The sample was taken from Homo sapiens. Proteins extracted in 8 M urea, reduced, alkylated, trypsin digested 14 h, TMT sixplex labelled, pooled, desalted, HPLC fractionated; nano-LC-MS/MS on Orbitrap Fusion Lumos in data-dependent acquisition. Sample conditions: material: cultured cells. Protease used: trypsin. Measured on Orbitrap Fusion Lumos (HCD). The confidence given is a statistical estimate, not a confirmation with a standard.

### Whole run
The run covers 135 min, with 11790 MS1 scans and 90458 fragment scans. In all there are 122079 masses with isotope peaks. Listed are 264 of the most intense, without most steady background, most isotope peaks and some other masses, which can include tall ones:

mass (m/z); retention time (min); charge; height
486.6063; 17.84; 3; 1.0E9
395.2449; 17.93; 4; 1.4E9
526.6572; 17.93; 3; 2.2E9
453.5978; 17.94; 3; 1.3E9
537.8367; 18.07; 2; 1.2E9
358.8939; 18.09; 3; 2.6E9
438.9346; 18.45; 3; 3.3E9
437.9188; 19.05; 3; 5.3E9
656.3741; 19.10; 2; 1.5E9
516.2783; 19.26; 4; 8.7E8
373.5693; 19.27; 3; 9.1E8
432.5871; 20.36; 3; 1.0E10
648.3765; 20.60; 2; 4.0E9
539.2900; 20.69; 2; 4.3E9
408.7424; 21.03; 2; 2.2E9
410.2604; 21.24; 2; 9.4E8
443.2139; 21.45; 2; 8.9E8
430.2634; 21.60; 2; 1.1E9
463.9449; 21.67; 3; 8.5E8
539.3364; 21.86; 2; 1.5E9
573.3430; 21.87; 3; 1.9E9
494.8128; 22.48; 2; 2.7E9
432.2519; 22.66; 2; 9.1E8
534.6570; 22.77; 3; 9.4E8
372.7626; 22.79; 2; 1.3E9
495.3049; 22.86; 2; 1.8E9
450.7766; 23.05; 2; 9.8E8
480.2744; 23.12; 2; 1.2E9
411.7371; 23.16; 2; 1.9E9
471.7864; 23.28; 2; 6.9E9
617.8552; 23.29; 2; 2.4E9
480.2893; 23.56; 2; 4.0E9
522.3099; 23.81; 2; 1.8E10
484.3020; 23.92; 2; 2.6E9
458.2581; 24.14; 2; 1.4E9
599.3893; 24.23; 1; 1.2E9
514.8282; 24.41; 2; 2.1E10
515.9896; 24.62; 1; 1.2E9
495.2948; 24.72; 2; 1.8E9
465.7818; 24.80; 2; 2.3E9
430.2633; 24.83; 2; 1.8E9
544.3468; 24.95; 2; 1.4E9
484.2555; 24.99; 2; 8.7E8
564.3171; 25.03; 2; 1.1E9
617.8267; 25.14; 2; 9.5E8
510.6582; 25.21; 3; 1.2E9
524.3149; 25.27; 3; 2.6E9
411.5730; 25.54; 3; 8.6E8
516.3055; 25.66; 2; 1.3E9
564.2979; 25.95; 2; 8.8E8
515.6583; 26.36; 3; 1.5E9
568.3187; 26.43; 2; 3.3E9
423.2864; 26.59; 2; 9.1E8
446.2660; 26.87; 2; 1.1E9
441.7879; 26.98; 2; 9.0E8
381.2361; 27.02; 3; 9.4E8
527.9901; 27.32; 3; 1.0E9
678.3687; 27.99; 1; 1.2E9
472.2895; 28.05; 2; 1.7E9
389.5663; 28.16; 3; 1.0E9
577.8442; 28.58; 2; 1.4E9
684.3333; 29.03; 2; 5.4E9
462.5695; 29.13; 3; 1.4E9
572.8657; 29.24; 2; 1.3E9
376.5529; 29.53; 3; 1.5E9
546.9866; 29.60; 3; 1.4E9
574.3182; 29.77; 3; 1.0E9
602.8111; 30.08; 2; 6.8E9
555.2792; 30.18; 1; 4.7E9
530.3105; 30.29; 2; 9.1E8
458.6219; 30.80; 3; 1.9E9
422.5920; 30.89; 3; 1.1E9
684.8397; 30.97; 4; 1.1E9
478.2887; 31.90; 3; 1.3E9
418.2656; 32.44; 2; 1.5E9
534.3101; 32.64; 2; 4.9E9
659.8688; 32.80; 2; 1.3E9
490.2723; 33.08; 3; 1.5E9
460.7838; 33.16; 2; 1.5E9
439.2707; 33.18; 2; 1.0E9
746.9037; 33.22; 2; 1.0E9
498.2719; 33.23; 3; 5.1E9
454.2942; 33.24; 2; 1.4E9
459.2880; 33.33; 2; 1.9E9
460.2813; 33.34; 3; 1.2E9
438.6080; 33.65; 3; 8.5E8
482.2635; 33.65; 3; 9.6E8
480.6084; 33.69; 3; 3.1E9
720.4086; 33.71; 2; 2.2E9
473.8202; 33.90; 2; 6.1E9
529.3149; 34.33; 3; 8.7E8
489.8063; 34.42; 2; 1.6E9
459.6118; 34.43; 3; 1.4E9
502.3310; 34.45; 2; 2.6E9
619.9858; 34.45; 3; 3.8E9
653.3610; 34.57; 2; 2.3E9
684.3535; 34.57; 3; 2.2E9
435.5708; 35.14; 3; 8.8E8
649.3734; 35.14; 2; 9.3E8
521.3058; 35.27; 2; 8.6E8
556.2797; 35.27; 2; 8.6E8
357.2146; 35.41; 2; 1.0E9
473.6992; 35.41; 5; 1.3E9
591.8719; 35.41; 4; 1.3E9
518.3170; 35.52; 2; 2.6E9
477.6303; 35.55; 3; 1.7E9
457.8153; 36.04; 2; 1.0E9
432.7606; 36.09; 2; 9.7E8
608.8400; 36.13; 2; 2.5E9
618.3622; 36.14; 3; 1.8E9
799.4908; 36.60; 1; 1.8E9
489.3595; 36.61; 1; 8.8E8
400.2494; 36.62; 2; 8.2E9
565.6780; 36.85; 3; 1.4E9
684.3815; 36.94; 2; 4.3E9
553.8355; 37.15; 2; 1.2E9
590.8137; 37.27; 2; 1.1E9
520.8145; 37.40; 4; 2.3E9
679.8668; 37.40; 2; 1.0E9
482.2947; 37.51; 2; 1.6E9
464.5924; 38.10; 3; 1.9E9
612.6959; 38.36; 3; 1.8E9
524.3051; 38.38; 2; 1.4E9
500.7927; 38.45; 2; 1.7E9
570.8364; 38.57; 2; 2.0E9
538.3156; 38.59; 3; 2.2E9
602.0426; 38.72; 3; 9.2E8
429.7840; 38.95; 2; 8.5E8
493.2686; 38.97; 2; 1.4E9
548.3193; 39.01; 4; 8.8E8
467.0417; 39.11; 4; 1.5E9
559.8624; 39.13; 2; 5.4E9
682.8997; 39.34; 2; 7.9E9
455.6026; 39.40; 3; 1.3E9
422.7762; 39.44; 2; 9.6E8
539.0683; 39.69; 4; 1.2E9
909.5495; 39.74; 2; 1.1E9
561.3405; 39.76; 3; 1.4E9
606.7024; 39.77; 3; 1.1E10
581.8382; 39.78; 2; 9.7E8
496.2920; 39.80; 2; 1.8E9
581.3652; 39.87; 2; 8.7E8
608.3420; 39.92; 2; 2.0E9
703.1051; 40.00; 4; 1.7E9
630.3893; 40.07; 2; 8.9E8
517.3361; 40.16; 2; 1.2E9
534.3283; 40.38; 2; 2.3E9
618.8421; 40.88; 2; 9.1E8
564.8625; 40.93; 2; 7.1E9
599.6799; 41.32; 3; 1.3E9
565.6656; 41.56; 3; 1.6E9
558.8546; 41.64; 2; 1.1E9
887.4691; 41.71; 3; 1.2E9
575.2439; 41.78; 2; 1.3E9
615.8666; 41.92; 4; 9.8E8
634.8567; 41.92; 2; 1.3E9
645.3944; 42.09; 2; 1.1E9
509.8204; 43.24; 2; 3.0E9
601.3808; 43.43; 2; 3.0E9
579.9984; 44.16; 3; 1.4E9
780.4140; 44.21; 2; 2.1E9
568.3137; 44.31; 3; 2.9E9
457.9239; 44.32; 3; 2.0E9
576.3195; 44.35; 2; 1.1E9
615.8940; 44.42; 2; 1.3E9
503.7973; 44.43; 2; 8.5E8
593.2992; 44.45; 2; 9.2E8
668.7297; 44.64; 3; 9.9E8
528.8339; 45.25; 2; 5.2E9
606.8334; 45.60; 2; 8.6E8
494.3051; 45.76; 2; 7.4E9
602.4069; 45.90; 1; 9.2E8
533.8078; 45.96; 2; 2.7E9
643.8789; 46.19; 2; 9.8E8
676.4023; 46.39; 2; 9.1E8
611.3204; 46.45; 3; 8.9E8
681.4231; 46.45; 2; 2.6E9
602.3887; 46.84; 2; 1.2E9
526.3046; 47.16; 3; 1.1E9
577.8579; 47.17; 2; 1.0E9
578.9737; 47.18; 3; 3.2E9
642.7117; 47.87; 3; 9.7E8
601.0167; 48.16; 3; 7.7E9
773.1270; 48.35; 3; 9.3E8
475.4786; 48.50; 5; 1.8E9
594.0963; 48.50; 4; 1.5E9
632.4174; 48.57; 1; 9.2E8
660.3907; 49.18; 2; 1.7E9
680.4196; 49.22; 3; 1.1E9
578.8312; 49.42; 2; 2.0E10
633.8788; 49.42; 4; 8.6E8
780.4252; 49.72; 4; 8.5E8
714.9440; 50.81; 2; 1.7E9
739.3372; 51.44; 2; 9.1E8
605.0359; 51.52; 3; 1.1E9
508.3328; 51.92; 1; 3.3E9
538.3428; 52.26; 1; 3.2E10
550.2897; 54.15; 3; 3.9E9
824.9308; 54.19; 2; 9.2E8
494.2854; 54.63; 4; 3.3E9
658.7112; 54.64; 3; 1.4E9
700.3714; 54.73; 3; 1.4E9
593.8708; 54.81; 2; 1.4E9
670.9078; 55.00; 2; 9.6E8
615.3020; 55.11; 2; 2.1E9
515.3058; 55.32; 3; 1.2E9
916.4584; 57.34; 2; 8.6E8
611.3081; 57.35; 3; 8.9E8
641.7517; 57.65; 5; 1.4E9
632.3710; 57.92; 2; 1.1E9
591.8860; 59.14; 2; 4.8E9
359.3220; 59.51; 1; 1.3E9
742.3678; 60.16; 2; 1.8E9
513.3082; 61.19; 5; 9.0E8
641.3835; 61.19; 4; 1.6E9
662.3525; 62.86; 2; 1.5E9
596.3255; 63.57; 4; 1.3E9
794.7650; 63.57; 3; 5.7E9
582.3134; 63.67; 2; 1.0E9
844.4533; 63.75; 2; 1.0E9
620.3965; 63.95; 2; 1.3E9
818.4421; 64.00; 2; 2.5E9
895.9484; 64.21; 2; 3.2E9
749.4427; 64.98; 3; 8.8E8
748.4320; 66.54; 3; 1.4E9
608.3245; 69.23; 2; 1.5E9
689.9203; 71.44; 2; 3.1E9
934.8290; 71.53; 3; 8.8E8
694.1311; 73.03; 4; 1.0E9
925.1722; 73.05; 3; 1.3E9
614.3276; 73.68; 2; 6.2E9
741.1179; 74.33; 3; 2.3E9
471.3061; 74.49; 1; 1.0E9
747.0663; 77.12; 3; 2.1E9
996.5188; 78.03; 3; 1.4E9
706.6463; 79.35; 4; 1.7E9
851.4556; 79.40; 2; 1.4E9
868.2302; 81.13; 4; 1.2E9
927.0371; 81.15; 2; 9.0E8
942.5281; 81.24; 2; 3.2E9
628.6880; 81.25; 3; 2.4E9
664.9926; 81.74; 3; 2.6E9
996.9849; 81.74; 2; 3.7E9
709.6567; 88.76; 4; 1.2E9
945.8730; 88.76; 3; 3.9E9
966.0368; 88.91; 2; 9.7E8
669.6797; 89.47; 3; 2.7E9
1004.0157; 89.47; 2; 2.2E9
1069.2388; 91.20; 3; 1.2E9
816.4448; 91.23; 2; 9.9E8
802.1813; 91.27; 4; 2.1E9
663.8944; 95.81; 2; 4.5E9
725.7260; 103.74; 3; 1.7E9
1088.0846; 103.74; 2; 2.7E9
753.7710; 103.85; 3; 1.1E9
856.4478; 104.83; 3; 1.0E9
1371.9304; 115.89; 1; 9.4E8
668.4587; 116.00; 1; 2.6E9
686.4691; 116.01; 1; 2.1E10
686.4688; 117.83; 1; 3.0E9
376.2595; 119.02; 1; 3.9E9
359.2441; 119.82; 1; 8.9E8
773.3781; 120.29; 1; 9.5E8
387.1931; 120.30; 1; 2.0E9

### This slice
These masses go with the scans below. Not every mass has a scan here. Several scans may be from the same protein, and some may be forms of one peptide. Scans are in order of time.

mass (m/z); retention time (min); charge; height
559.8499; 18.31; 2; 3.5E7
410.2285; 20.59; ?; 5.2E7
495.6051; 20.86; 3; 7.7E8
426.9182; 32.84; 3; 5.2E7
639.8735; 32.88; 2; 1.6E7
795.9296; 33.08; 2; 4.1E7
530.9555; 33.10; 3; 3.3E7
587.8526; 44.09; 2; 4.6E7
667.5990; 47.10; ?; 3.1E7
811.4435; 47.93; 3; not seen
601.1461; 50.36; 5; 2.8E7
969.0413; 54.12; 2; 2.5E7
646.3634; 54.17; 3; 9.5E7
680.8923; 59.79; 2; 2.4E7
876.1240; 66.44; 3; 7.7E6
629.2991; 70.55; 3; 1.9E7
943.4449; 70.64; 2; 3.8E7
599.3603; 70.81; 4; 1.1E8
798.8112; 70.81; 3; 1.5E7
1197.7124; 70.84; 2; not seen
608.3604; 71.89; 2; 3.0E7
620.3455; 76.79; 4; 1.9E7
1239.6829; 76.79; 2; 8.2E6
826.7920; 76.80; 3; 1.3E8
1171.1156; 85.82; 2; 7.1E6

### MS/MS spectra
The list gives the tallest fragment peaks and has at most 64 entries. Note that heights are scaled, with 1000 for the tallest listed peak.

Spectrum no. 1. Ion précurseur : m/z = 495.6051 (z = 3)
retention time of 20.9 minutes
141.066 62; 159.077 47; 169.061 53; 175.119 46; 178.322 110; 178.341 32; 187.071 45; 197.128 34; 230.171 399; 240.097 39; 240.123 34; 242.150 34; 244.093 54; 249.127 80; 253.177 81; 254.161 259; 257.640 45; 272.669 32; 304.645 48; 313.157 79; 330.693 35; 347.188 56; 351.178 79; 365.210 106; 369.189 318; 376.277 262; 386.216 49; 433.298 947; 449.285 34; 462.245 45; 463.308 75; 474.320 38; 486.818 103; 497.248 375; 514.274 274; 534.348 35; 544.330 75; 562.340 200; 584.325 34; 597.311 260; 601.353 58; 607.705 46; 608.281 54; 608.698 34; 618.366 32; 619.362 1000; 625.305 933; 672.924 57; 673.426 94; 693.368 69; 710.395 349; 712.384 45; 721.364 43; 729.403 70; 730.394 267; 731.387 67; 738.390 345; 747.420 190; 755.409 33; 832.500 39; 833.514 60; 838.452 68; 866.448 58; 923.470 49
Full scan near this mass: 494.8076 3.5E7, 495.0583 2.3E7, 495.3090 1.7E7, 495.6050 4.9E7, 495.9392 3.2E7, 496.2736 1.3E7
Identified fragments: none made
Hits: no confident match

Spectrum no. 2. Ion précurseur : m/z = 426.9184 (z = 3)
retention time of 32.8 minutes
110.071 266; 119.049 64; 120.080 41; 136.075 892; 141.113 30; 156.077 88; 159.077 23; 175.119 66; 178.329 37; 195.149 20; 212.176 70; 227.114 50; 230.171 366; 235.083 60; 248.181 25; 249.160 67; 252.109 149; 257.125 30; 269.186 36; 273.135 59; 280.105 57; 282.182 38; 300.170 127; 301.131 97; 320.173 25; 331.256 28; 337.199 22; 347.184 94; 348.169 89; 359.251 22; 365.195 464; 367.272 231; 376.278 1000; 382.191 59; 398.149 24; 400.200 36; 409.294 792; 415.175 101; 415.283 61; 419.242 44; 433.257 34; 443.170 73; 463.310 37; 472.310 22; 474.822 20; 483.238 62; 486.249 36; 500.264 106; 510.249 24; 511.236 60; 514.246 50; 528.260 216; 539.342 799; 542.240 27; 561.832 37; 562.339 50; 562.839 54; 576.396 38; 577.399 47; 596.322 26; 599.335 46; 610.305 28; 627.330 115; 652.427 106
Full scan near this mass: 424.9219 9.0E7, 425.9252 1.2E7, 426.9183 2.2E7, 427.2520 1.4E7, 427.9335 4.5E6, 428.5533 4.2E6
Identified fragments:
ion	m/z
y1	376.278
y2	539.342
y3	652.427
b3	365.195
b4	528.260
b5	627.330
y1-NH3	359.251
b3-H2O	347.184
b3-NH3	348.169
b4-H2O	510.249
b4-NH3	511.236
b5-NH3	610.305
a3	337.199
a4	500.264
a5	599.335
internal NH	252.109
internal HY-CO	273.135
internal HY	301.131
internal HYV	400.200
internal NHY	415.175
internal NHYV	514.246
Imm-H	110.071
Imm-Y	136.075
whole tag	230.171
Hits:
1. LNHYVLYK(+229.16), 99%

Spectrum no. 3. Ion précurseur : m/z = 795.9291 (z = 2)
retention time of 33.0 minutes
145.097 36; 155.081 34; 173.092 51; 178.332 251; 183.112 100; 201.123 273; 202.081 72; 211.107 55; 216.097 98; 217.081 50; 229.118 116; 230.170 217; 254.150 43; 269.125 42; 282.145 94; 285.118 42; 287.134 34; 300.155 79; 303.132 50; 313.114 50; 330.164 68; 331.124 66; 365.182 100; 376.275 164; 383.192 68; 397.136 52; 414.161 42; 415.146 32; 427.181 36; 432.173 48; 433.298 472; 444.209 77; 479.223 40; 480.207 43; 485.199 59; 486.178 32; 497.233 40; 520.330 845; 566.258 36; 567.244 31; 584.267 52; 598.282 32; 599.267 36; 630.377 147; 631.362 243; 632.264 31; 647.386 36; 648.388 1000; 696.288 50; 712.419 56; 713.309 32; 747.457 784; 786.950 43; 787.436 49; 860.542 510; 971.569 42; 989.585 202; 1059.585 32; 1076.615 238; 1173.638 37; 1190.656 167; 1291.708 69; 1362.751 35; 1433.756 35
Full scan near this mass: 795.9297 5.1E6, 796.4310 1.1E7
Identified fragments:
ion	m/z
y1	376.275
y2	433.298
y3	520.330
y4	648.388
y5	747.457
y6	860.542
y7	989.585
y8	1076.615
y9	1190.656
y10	1291.708
y11	1362.751
b2	229.118
b3	300.155
y4-H2O	630.377
y4-NH3	631.362
y7-H2O	971.569
y8-NH3	1059.585
y9-NH3	1173.638
b2-H2O	211.107
b3-H2O	282.145
b4-H2O	383.192
b5-H2O	497.233
b6-H2O	584.267
b7-H2O	713.309
a2	201.123
internal AT-CO	145.097
internal AT-H2O	155.081
internal AT	173.092
internal NS	202.081
internal TN	216.097
internal SE	217.081
internal ATN-H2O	269.125
internal TNS-H2O	285.118
internal ATN	287.134
internal TNS	303.132
internal NSE-H2O	313.114
internal SEL	330.164
internal NSE	331.124
internal TNSE	432.173
internal NSEL	444.209
whole tag	230.170
Hits:
1. EVATNSELVQSGK(+229.16), 99%

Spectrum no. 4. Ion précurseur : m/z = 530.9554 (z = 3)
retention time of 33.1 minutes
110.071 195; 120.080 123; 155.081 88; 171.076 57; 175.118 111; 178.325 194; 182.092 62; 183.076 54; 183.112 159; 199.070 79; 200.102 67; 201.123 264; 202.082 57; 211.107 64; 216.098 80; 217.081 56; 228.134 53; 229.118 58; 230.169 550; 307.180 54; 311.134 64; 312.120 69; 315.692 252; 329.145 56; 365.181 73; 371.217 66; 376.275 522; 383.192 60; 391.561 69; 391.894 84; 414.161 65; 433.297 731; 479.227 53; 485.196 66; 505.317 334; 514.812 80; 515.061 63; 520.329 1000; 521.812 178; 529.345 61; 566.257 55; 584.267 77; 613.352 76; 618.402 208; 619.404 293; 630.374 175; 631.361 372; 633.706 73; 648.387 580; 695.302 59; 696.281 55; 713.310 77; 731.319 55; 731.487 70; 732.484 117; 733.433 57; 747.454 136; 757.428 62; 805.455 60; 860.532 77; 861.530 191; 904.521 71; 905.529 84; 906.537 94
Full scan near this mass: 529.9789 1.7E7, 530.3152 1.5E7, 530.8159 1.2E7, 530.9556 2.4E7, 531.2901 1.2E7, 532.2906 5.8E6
Same neutral mass as scan 3, in a different charge state and at about the same time. Recurring here: that scan's b2, y1, y2, y3, y4, y5 and y6.
Identified fragments:
ion	m/z
y1	376.275
y2	433.297
y3	520.329
y4	648.387
y5	747.454
y6	860.532
b2	229.118
b7	731.319
y4-H2O	630.374
y4-NH3	631.361
y4-H2O++	315.692
b2-H2O	211.107
b4-H2O	383.192
b6-H2O	584.267
b7-H2O	713.310
a2	201.123
internal SE-H2O	199.070
internal NS	202.082
internal TN	216.098
internal SE	217.081
internal VQ	228.134
whole tag	230.169
Hits:
1. EVATNSELVQSGK(+229.16), 99%

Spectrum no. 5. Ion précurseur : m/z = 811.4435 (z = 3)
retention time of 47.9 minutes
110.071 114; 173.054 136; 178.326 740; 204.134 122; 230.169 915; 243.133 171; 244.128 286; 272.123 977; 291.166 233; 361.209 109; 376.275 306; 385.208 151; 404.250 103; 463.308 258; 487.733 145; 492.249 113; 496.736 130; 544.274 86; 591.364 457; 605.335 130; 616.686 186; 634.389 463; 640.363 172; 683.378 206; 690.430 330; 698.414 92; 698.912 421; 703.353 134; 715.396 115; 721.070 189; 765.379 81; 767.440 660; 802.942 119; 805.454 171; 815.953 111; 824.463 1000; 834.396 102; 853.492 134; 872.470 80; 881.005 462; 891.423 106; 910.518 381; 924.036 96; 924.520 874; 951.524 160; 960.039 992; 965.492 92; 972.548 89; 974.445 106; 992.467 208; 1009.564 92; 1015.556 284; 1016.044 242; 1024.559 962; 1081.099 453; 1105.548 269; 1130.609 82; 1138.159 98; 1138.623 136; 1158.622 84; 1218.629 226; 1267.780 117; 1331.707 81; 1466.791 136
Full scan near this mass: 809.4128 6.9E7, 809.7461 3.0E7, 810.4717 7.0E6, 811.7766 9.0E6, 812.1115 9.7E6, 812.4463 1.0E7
Identified fragments:
ion	m/z
y1	376.275
y2	463.308
y3	591.364
y4	690.430
y5	853.492
y6	910.518
y7	1267.780
y7++	634.389
y8++	698.912
y9++	767.440
y10++	824.463
y11++	881.005
y12++	924.520
y13++	960.039
y14++	1024.559
y15++	1081.099
y15+++	721.070
b2	173.054
b3	272.123
b4	385.208
y10-NH3++	815.953
y13-NH3++	951.524
y14-H2O++	1015.556
y14-NH3++	1016.044
a3	244.128
internal IE	243.133
Imm-H	110.071
whole tag	230.169
Hits:
1. DGVIEASINHEK(+229.16)GYVQSK(+229.16), 99%

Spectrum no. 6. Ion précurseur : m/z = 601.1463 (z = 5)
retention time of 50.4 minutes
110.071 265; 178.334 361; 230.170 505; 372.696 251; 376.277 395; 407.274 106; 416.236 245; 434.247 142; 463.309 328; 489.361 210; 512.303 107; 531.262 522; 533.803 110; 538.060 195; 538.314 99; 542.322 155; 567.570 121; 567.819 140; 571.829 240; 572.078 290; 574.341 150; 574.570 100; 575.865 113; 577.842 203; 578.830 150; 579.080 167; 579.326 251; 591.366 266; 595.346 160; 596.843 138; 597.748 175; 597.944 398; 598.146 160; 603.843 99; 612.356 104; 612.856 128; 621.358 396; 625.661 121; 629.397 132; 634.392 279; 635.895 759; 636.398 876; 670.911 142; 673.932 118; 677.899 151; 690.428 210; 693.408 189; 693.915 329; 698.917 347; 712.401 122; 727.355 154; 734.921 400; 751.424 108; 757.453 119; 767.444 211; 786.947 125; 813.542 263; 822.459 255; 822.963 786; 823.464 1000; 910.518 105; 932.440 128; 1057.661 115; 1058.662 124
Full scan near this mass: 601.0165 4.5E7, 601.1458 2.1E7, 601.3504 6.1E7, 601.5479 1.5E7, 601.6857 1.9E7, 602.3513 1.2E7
Relative to scan 5, this peptide measures about 569.39 Da heavier. Recurring here: scan 5's y1, y2, y3, y4, y6, y7++, y8++ and y9++.
Identified fragments:
ion	m/z
y1	376.277
y2	463.309
y3	591.366
y4	690.428
y6	910.518
y7++	634.392
y8++	698.917
y9++	767.444
b8++	542.322
b9++	577.842
b10++	621.358
b11++	677.899
b12++	734.921
y3-NH3	574.341
b8-NH3++	533.803
b10-H2O++	612.356
precursor-NH3^5	597.748
Imm-H	110.071
whole tag	230.170
precursor-NH3^5 iso1	597.944
precursor-NH3^5 iso2	598.146
b10-H2O++ iso1	612.856
Hits:
1. (+229.16)-AIRDGVIEASINHEK(+229.16)GYVQSK(+229.16), 99%

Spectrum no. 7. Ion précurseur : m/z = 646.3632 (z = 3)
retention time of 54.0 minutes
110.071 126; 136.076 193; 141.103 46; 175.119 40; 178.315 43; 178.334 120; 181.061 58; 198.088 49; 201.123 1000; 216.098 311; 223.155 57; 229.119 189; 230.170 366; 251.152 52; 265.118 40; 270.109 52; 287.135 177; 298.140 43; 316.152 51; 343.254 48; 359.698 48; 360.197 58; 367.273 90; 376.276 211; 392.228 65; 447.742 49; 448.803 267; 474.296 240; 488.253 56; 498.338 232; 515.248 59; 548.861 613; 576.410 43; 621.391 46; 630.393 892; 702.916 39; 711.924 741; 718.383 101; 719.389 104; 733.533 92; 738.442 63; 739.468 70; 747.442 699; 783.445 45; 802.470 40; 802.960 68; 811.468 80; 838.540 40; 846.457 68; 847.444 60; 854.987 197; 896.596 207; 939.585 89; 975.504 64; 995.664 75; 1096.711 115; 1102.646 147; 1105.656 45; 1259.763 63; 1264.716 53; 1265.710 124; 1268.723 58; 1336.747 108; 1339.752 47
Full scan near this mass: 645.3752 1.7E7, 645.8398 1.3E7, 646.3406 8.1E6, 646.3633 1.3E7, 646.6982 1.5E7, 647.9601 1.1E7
Identified fragments:
ion	m/z
y1	376.276
y2	733.533
y2++	367.273
y3	896.596
y3++	448.803
y4	995.664
y4++	498.338
y5	1096.711
y5++	548.861
y6	1259.763
y6++	630.393
y7++	711.924
y8++	747.442
y9++	811.468
y10++	854.987
b2	229.119
b3	316.152
b5	515.248
y6-H2O++	621.391
y7-H2O++	702.916
y8-H2O++	738.442
y9-H2O++	802.470
y9-NH3++	802.960
b3-H2O	298.140
a2	201.123
internal SQ-H2O	198.088
internal SQ	216.098
internal YT	265.118
internal SQA	287.135
Imm-Y	136.076
whole tag	230.170
Hits:
1. DISQAYYTVYK(+229.16)K(+229.16), 99%

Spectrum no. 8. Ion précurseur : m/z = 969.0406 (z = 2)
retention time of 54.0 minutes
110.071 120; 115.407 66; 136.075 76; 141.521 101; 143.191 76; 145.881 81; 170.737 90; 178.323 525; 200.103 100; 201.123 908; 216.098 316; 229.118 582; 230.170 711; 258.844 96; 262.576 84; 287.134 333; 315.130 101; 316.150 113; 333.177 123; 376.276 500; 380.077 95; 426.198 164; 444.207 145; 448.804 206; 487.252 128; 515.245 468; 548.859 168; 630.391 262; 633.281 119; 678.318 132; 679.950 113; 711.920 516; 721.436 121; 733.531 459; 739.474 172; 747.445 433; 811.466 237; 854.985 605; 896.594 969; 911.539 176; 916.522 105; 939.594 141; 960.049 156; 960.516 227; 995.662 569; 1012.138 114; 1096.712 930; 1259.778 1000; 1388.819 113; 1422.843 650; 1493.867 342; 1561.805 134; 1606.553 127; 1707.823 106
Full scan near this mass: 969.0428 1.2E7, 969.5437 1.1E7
The same neutral mass as scan 7, at another charge and at about the same time. Recurring here: that scan's y4, y5, y6, y6++, y7++, y8++, y9++ and y10++.
Identified fragments:
ion	m/z
y1	376.276
y2	733.531
y3	896.594
y4	995.662
y5	1096.712
y6	1259.778
y6++	630.391
y7	1422.843
y7++	711.920
y8	1493.867
y8++	747.445
y9++	811.466
y10++	854.985
y11++	911.539
b2	229.118
b3	316.150
b4	444.207
b5	515.245
b6	678.318
b11	1561.805
b4-H2O	426.198
a2	201.123
a5	487.252
precursor-H2O++	960.049
precursor-NH3++	960.516
internal QA	200.103
internal SQ	216.098
internal SQA	287.134
Imm-Y	136.075
whole tag	230.170
Hits:
1. DISQAYYTVYK(+229.16)K(+229.16), 99%

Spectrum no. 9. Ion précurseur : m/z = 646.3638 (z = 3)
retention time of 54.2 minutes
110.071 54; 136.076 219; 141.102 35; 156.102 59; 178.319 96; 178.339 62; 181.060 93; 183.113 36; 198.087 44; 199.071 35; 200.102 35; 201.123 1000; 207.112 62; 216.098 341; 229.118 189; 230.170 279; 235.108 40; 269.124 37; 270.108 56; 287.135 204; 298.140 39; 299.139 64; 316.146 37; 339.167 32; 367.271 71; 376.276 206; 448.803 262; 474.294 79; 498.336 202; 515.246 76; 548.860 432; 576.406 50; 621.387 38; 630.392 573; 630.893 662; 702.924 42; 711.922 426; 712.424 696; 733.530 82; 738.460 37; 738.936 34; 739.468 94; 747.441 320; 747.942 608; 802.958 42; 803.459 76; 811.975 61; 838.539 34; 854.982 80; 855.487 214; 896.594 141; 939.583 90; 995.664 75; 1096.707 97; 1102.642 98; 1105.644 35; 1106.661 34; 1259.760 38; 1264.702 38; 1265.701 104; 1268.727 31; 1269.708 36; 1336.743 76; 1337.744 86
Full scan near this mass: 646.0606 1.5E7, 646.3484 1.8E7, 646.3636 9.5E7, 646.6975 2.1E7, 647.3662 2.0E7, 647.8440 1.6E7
Same precursor as scan 7 and at about the same time. Recurring here: scan 7's y4++, y5, y5++, y6, y6++, y7++, y8++ and y10++.
Identified fragments:
ion	m/z
y1	376.276
y2	733.530
y2++	367.271
y3	896.594
y3++	448.803
y4	995.664
y4++	498.336
y5	1096.707
y5++	548.860
y6	1259.760
y6++	630.392
y7++	711.922
y8++	747.441
y10++	854.982
b2	229.118
b3	316.146
b5	515.246
y6-H2O++	621.387
y7-H2O++	702.924
y8-NH3++	738.936
y9-NH3++	802.958
b3-H2O	298.140
a2	201.123
internal SQ-H2O	198.087
internal QA	200.102
internal AY-CO	207.112
internal SQ	216.098
internal AY	235.108
internal SQA-H2O	269.124
internal SQA	287.135
Imm-Y	136.076
whole tag	230.170
y6++ iso1	630.893
y7++ iso1	712.424
y9-NH3++ iso1	803.459
Hits:
1. DISQAYYTVYK(+229.16)K(+229.16), 99%

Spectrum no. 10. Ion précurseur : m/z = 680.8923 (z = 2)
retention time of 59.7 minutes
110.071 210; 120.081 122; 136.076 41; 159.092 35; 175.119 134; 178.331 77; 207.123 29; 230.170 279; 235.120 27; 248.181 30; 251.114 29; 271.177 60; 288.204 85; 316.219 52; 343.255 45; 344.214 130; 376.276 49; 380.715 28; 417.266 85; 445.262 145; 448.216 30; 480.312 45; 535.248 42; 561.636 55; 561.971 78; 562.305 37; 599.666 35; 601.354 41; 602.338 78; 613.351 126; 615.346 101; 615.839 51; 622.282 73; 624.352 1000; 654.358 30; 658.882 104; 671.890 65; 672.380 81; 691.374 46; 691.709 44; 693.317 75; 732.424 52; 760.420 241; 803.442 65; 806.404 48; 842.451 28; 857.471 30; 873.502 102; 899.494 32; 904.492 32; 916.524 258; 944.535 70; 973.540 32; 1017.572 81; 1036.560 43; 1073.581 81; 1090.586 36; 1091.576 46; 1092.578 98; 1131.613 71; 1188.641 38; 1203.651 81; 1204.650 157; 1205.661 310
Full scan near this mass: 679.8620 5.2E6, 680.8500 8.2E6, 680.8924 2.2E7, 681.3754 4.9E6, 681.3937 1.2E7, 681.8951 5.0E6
Identified fragments:
ion	m/z
y2	288.204
y8	916.524
y9	1017.572
b1	344.214
b2	445.262
b4	613.351
b5	760.420
b6	873.502
b7	944.535
b8	1073.581
b9++	615.346
y2-NH3	271.177
y8-NH3	899.494
a1	316.219
a2	417.266
a5	732.424
precursor-H2O++	671.890
precursor-NH3++	672.380
Imm-F	120.081
whole tag	230.170
Hits:
1. (+229.16)-NTPAFLAERL, 99%

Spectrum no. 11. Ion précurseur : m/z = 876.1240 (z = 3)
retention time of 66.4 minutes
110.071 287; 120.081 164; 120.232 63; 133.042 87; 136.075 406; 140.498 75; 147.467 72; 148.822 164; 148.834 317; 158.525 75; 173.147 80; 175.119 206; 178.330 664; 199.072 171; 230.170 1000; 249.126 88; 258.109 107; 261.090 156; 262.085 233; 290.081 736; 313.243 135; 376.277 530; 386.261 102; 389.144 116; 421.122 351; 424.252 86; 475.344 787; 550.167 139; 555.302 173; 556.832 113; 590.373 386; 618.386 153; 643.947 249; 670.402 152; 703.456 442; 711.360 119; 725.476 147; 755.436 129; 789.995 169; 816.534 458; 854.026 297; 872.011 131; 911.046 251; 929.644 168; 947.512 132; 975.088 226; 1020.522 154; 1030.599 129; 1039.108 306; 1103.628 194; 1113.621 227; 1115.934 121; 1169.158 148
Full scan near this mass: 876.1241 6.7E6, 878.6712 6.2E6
Identified fragments:
ion	m/z
y1	376.277
y2	475.344
y3	590.373
y4	703.456
y5	816.534
y7++	643.947
y8++	725.476
y9++	789.995
y10++	854.026
y11++	911.046
y12++	975.088
y13++	1039.108
y14++	1103.628
y15++	1169.158
b2	290.081
b3	421.122
b4	550.167
y13-NH3++	1030.599
a1	133.042
a2	262.085
internal EQ	258.109
internal EM	261.090
Imm-Y	136.075
whole tag	230.170
Hits:
1. C(+57.02)EMEQQNQEYK(+229.16)ILLDVK(+229.16), 99%

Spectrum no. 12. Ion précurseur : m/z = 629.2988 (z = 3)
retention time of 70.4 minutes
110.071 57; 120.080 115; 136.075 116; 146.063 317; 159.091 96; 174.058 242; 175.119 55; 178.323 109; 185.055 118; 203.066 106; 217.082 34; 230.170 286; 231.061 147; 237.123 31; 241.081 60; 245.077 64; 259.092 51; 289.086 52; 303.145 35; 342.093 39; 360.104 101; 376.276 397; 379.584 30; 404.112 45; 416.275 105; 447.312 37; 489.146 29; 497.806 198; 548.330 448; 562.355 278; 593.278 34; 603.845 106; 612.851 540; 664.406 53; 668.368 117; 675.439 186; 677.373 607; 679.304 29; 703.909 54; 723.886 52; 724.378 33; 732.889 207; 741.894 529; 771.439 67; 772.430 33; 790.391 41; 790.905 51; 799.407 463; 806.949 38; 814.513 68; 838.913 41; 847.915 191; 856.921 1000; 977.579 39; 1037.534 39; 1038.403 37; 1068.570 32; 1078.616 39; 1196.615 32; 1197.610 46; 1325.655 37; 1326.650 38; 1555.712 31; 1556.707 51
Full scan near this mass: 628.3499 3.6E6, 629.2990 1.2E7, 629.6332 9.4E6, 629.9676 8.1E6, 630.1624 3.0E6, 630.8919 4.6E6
Identified fragments:
ion	m/z
y1	376.276
y2	562.355
y3	675.439
y4++	416.275
y5++	497.806
y6++	548.330
y7++	612.851
y8++	677.373
y9++	741.894
y10++	799.407
y11++	856.921
b1	174.058
b2	289.086
b3	404.112
y4-NH3	814.513
y5-NH3	977.579
y6-NH3	1078.616
y7-H2O++	603.845
y8-H2O++	668.368
y9-H2O++	732.889
y11-H2O++	847.915
a1	146.063
internal DD-CO	203.066
internal DE-CO	217.082
internal DD	231.061
internal EE-H2O	241.081
internal DE	245.077
internal EE	259.092
internal DDE-H2O	342.093
internal DDE	360.104
internal DDEE	489.146
Imm-Y	136.075
Imm-W	159.091
whole tag	230.170
Hits:
1. (+42.01)-MDDEEETYRLWK(+229.16), 99%

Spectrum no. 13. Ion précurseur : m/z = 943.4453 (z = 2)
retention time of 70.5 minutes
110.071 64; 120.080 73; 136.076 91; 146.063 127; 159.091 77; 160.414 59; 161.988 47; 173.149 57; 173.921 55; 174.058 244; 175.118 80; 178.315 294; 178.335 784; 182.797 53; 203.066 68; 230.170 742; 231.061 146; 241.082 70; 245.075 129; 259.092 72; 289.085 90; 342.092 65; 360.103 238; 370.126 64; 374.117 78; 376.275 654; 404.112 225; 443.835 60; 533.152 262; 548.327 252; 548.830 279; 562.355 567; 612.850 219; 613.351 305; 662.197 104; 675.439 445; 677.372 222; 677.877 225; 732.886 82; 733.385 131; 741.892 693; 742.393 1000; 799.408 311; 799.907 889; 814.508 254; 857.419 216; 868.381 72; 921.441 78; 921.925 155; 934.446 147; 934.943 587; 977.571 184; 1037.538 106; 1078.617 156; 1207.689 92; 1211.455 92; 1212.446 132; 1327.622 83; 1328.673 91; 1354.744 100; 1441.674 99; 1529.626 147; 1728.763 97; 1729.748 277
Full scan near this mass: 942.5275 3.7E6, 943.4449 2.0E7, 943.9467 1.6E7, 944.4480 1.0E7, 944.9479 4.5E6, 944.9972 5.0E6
Same neutral mass as scan 12, at another charge and at about the same time. Recurring here: that scan's y1, y2, y3, y6++, y7++, y8++, y9++ and y10++.
Identified fragments:
ion	m/z
y1	376.275
y2	562.355
y3	675.439
y6++	548.327
y7++	612.850
y8++	677.372
y9++	741.892
y10++	799.408
b1	174.058
b2	289.085
b3	404.112
b4	533.152
b5	662.197
b9	1211.455
y4-NH3	814.508
y5-NH3	977.571
y6-NH3	1078.617
y9-H2O++	732.886
y9-NH3++	733.385
a1	146.063
precursor-H2O++	934.446
internal DD-CO	203.066
internal DD	231.061
internal EE-H2O	241.082
internal DE	245.075
internal EE	259.092
internal DDE-H2O	342.092
internal DDE	360.103
internal DEE	374.117
Imm-Y	136.076
Imm-W	159.091
whole tag	230.170
y6++ iso1	548.830
y7++ iso1	613.351
y8++ iso1	677.877
y9++ iso1	742.393
Hits:
1. (+42.01)-MDDEEETYRLWK(+229.16), 99%

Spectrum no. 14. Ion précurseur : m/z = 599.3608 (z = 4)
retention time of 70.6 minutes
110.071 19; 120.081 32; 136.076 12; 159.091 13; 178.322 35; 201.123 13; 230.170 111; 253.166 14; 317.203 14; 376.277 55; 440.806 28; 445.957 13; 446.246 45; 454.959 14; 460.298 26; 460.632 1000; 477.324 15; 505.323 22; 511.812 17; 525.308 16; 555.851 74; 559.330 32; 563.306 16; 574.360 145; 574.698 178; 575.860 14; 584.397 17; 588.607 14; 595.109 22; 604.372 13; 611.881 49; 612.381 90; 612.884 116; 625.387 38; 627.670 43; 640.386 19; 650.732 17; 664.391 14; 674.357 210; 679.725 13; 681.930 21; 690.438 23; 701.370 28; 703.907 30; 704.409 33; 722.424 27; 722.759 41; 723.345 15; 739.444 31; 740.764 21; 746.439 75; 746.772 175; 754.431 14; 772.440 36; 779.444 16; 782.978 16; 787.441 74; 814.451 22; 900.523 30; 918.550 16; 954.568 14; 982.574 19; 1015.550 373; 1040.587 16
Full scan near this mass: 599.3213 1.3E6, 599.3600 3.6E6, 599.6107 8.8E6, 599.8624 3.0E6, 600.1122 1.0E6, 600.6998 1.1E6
Identified fragments:
ion	m/z
y1	376.277
y3++	440.806
y4++	505.323
y5++	555.851
y7++	690.438
y7+++	460.632
y10+++	574.360
y11++	918.550
b1	317.203
b2	446.246
b3	559.330
b4	674.357
b5	787.441
b6	900.523
b7	1015.550
y6-NH3++	625.387
y7-NH3++	681.930
y8-NH3++	739.444
precursor-NH3++++	595.109
Imm-F	120.081
whole tag	230.170
y10+++ iso1	574.698
Hits:
1. (+229.16)-SEIDLLDIRTEFK(+229.16)K(+229.16), 99%

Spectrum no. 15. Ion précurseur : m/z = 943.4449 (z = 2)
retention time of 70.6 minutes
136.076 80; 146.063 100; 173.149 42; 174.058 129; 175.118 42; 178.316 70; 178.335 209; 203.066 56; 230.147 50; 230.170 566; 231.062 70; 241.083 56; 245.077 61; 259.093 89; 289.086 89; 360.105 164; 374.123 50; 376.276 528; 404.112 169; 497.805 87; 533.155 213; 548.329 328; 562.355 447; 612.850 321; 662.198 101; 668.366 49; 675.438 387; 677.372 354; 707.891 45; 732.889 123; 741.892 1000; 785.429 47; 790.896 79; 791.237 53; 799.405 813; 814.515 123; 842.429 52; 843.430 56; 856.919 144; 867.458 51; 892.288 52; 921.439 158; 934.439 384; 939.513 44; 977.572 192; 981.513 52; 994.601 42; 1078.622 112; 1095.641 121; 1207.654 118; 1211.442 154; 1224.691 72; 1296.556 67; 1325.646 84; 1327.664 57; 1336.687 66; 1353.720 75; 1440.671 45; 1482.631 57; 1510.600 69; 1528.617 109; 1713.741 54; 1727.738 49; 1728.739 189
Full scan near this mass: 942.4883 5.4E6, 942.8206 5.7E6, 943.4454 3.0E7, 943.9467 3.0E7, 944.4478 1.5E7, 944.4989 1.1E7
The same neutral mass as scan 12, at another charge and at about the same time. Recurring here: that scan's y2, y3, y6++, y7++, y8++, y9++, y10++ and y11++.
Identified fragments:
ion	m/z
y1	376.276
y2	562.355
y3	675.438
y5	994.601
y6	1095.641
y6++	548.329
y7	1224.691
y7++	612.850
y8++	677.372
y9++	741.892
y10++	799.405
y11++	856.919
b1	174.058
b2	289.086
b3	404.112
b4	533.155
b5	662.198
b6	791.237
b7	892.288
b9	1211.442
y4-NH3	814.515
y5-NH3	977.572
y6-NH3	1078.622
y8-H2O++	668.366
y9-H2O++	732.889
y10-NH3++	790.896
a1	146.063
precursor-H2O++	934.439
internal DD-CO	203.066
internal DD	231.062
internal EE-H2O	241.083
internal DE	245.077
internal EE	259.093
internal DDE	360.105
Imm-Y	136.076
whole tag	230.170
Hits:
1. (+42.01)-MDDEEETYRLWK(+229.16), 99%

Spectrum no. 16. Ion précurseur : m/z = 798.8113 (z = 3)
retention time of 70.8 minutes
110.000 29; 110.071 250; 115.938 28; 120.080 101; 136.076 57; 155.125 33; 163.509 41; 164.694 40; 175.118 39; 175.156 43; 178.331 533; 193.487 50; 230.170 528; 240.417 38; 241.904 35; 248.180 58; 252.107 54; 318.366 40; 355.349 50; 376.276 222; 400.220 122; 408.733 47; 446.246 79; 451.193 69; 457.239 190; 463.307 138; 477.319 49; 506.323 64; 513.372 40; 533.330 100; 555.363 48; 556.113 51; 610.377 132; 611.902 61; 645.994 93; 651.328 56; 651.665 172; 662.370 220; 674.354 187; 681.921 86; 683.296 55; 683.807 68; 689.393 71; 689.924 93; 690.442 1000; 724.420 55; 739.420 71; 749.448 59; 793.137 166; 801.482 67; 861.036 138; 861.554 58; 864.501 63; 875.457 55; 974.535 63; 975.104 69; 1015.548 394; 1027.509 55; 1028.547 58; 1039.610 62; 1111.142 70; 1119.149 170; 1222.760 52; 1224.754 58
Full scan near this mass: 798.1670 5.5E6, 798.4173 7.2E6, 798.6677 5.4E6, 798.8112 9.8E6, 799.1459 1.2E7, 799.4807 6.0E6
The same neutral mass as scan 14, in a different charge state and at about the same time. Recurring here: scan 14's b2, b4, b7, y1 and y7++.
Identified fragments:
ion	m/z
y1	376.276
y7++	690.442
y10++	861.036
y12++	975.104
y13++	1039.610
b2	446.246
b4	674.354
b7	1015.548
y7-NH3++	681.921
precursor-NH3+++	793.137
Imm-F	120.080
whole tag	230.170
Hits:
1. (+229.16)-SEIDLLDIRTEFK(+229.16)K(+229.16), 90%

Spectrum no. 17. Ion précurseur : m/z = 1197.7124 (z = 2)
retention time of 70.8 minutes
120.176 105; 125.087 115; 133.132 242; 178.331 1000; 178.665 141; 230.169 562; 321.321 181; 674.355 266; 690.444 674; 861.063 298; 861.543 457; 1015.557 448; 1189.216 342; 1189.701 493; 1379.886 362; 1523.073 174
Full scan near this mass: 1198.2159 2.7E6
The same neutral mass as scan 16, in a different charge state and at about the same time. The peaks in common include that scan's b4, b7 and y7++.
Identified fragments:
ion	m/z
y7	1379.886
y7++	690.444
b4	674.355
b7	1015.557
precursor-NH3++	1189.216
whole tag	230.169
Hits:
1. (+229.16)-SEIDLLDIRTEFK(+229.16)K(+229.16), 60%

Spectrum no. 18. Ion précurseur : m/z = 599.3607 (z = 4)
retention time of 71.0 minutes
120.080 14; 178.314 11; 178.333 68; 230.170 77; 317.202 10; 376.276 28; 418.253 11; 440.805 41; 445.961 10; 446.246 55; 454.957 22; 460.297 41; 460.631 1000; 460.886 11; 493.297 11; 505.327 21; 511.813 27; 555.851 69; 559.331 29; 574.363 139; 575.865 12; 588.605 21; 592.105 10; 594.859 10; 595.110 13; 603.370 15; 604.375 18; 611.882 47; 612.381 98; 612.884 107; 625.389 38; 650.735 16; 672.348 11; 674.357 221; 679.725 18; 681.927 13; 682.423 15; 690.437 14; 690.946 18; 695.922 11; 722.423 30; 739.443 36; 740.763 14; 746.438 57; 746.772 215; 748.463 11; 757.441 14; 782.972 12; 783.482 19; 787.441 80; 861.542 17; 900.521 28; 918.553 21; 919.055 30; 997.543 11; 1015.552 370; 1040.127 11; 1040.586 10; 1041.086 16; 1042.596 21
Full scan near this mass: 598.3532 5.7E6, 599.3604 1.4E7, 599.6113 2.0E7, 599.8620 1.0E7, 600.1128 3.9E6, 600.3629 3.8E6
The same precursor as scan 14 and at about the same time. The peaks in common include that scan's y1, y3++, y4++, y5++, y7++, y7+++, y10+++ and y11++.
Identified fragments:
ion	m/z
y1	376.276
y3++	440.805
y4++	505.327
y5++	555.851
y7++	690.437
y7+++	460.631
y10+++	574.363
y11++	918.553
b1	317.202
b2	446.246
b3	559.331
b4	674.357
b5	787.441
b6	900.521
b7	1015.552
y6-NH3++	625.389
y7-NH3++	681.927
y8-NH3++	739.443
b7-H2O	997.543
a2	418.253
precursor-H2O++++	594.859
precursor-NH3++++	595.110
Imm-F	120.080
whole tag	230.170
y7-NH3++ iso1	682.423
y11++ iso1	919.055
Hits:
1. (+229.16)-SEIDLLDIRTEFK(+229.16)K(+229.16), 99%

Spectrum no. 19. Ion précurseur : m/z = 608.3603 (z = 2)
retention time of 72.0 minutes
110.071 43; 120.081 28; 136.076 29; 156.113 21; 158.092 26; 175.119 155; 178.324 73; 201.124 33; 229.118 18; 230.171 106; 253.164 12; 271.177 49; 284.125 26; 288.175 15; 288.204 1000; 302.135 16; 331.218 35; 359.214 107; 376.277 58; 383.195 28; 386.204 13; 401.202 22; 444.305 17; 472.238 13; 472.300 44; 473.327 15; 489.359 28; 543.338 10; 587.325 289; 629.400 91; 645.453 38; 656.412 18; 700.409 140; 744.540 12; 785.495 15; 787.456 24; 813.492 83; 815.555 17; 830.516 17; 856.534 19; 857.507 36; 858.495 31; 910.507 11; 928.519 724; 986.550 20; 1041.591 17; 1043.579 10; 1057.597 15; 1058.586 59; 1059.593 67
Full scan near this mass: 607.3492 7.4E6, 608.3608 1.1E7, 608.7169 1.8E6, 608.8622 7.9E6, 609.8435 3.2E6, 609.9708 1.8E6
Identified fragments:
ion	m/z
y1	175.119
y2	288.204
y5	629.400
y7	857.507
b1	359.214
b2	472.300
b3	587.325
b4	700.409
b5	813.492
b6	928.519
y1-NH3	158.092
y2-NH3	271.177
y3-NH3	386.204
b6-H2O	910.507
a1	331.218
a2	444.305
a5	785.495
internal ID-CO	201.124
internal ID	229.118
whole tag	230.171
Hits:
1. (+229.16)-EIDLLDIR, 99%

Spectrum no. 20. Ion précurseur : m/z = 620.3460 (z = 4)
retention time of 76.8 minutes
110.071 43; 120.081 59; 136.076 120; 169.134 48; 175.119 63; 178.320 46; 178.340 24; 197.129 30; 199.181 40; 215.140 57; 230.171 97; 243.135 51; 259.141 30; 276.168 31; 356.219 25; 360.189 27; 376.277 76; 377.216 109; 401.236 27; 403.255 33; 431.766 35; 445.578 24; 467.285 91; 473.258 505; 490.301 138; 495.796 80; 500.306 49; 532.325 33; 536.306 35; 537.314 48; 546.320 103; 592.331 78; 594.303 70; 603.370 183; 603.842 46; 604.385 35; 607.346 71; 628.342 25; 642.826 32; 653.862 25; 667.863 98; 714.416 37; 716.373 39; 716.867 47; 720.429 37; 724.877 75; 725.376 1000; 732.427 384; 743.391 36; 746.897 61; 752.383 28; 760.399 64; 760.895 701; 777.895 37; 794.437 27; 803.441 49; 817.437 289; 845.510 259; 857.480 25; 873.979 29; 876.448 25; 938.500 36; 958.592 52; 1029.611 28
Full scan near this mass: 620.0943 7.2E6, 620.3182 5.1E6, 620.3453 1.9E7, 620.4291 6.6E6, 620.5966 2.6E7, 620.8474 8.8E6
Identified fragments:
ion	m/z
y1	175.119
y2	276.168
y3	377.216
y4	490.301
y6	732.427
y7	845.510
y8	958.592
b3++	403.255
b4++	431.766
b5++	467.285
b6++	495.796
b7++	546.320
b9++	667.863
b10++	725.376
b11++	760.895
b12++	817.437
b13++	873.979
b14++	938.500
y2-NH3	259.141
y3-NH3	360.189
y6-H2O	714.416
b7-H2O++	537.314
b10-H2O++	716.373
b10-NH3++	716.867
b11-NH3++	752.383
internal LT-H2O	197.129
internal LT	215.140
internal IE	243.135
internal LIE	356.219
whole tag	230.171
Hits:
1. (+229.16)-SMK(+229.16)GAGTNEDALIEILTTR, 99%

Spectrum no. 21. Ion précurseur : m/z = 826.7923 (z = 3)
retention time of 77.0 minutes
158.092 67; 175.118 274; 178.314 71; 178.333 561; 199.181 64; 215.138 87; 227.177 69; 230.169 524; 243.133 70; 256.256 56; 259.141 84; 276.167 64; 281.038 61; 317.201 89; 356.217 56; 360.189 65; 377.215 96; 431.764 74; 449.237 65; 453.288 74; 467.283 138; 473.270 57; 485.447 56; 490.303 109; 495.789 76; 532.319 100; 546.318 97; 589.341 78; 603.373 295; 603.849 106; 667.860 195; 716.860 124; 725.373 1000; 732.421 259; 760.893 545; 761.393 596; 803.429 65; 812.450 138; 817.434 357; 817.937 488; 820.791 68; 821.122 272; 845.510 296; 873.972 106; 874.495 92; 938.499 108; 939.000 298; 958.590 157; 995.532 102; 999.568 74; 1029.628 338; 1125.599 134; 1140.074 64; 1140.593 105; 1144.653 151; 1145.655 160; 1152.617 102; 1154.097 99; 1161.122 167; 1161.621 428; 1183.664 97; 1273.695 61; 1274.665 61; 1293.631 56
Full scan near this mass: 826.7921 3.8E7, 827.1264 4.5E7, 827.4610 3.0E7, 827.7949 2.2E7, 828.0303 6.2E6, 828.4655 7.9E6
Same neutral mass as scan 20, at another charge and at about the same time. Shared peaks include that scan's b14++, y1, y2, y3, y4, y6, y7 and y8.
Identified fragments:
ion	m/z
y1	175.118
y2	276.167
y3	377.215
y4	490.303
y5	603.373
y6	732.421
y7	845.510
y8	958.590
y9	1029.628
y10	1144.653
y11	1273.695
b1	317.201
b4++	431.764
b5++	467.283
b6++	495.789
b7++	546.318
b9++	667.860
b10++	725.373
b11++	760.893
b12++	817.434
b13++	873.972
b14++	938.499
b18++	1152.617
y1-NH3	158.092
y2-NH3	259.141
y3-NH3	360.189
y4-NH3	473.270
b10-NH3++	716.860
precursor-H2O+++	820.791
precursor-NH3+++	821.122
internal LI-CO	199.181
internal LT	215.138
internal LI	227.177
internal IE	243.133
internal LIE	356.217
whole tag	230.169
b11++ iso1	761.393
b12++ iso1	817.937
y10 iso1	1145.655
Hits:
1. (+229.16)-SMK(+229.16)GAGTNEDALIEILTTR, 99%

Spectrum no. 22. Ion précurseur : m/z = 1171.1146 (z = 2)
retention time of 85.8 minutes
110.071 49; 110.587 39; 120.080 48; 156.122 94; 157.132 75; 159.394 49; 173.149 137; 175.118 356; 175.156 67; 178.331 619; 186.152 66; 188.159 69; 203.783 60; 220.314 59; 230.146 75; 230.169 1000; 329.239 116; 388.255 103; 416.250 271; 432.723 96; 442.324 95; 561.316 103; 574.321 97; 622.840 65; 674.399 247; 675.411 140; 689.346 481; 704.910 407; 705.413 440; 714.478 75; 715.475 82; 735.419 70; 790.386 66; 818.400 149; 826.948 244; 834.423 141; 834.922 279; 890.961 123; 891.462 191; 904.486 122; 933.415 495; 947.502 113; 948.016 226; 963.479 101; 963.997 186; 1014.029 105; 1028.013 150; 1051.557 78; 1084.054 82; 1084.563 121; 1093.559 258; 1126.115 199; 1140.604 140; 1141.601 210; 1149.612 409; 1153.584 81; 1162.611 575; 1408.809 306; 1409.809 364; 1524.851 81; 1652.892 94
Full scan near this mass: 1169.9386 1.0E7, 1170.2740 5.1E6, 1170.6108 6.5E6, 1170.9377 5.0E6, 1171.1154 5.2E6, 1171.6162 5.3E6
Identified fragments:
ion	m/z
y1	175.118
y4	561.316
y5	674.399
y7	904.486
y8	1051.557
y9	1408.809
y9++	704.910
y11	1652.892
y11++	826.948
y14++	963.479
b1	416.250
b3	574.321
b4	689.346
b5	818.400
b6	933.415
b10++	834.423
b11++	890.961
b12++	947.502
b14++	1084.054
a1	388.255
precursor-NH3++	1162.611
internal K(+229.16)FTE	735.419
Imm-F	120.080
whole tag	230.169
y9++ iso1	705.413
b10++ iso1	834.922
b11++ iso1	891.462
b14++ iso1	1084.563
y9 iso1	1409.809
Hits:
1. (+229.16)-WGTDEDK(+229.16)FTEILC(+57.02)LR, 99%

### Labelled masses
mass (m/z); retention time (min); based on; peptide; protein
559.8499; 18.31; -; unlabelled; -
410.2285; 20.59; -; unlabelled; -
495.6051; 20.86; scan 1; unlabelled; -
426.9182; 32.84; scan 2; LNHYVLYK(+229.16); PSMD3
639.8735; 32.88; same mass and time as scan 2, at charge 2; LNHYVLYK(+229.16); PSMD3
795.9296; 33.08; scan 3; EVATNSELVQSGK(+229.16); KRT17 (or a close relative), a contaminant
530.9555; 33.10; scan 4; EVATNSELVQSGK(+229.16); KRT17 (or a close relative), a contaminant
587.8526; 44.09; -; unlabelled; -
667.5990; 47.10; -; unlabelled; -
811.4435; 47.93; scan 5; DGVIEASINHEK(+229.16)GYVQSK(+229.16); PSMD3
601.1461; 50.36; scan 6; (+229.16)-AIRDGVIEASINHEK(+229.16)GYVQSK(+229.16); PSMD3
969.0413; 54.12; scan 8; DISQAYYTVYK(+229.16)K(+229.16); ANXA3
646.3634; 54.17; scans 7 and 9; DISQAYYTVYK(+229.16)K(+229.16); ANXA3
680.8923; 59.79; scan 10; (+229.16)-NTPAFLAERL; ANXA3
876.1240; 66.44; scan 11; C(+57.02)EMEQQNQEYK(+229.16)ILLDVK(+229.16); KRT17 (or a close relative), a contaminant
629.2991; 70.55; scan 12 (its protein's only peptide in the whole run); (+42.01)-MDDEEETYRLWK(+229.16); POLR2E (rests on one peptide)
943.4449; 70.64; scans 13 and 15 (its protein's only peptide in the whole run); (+42.01)-MDDEEETYRLWK(+229.16); POLR2E (rests on one peptide)
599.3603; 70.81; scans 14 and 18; (+229.16)-SEIDLLDIRTEFK(+229.16)K(+229.16); ANXA3
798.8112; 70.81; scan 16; (+229.16)-SEIDLLDIRTEFK(+229.16)K(+229.16); ANXA3
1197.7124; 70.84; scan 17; (+229.16)-SEIDLLDIRTEFK(+229.16)K(+229.16) (uncertain); ANXA3, if the peptide is right
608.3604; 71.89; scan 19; (+229.16)-EIDLLDIR; ANXA3
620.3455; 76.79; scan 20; (+229.16)-SMK(+229.16)GAGTNEDALIEILTTR; ANXA3
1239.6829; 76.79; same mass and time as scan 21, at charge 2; (+229.16)-SMK(+229.16)GAGTNEDALIEILTTR; ANXA3
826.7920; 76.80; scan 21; (+229.16)-SMK(+229.16)GAGTNEDALIEILTTR; ANXA3
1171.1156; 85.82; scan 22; (+229.16)-WGTDEDK(+229.16)FTEILC(+57.02)LR; ANXA3

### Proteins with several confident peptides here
- Scans 2, 5 and 6: 3 peptides of 26S proteasome non-ATPase regulatory subunit 3 (PSMD3, O43242). These scans cover residues 108-115 and 441-461 of its 534 residues.
- Scans 3, 4 and 11: 2 peptides of Keratin, type I cytoskeletal 17 (KRT17, Q04695), a common contaminant. These scans cover residues 285-297 and 358-374 of its 432 residues. Each could also come from a close relative.
- Scans 7, 8, 9, 10, 14, 16, 18, 19, 20, 21 and 22: 6 peptides of Annexin A3 (ANXA3, P12429). These scans cover residues 102-120, 127-138, 190-204, 249-258 and 280-293 of its 323 residues. Scan 17 may belong here too.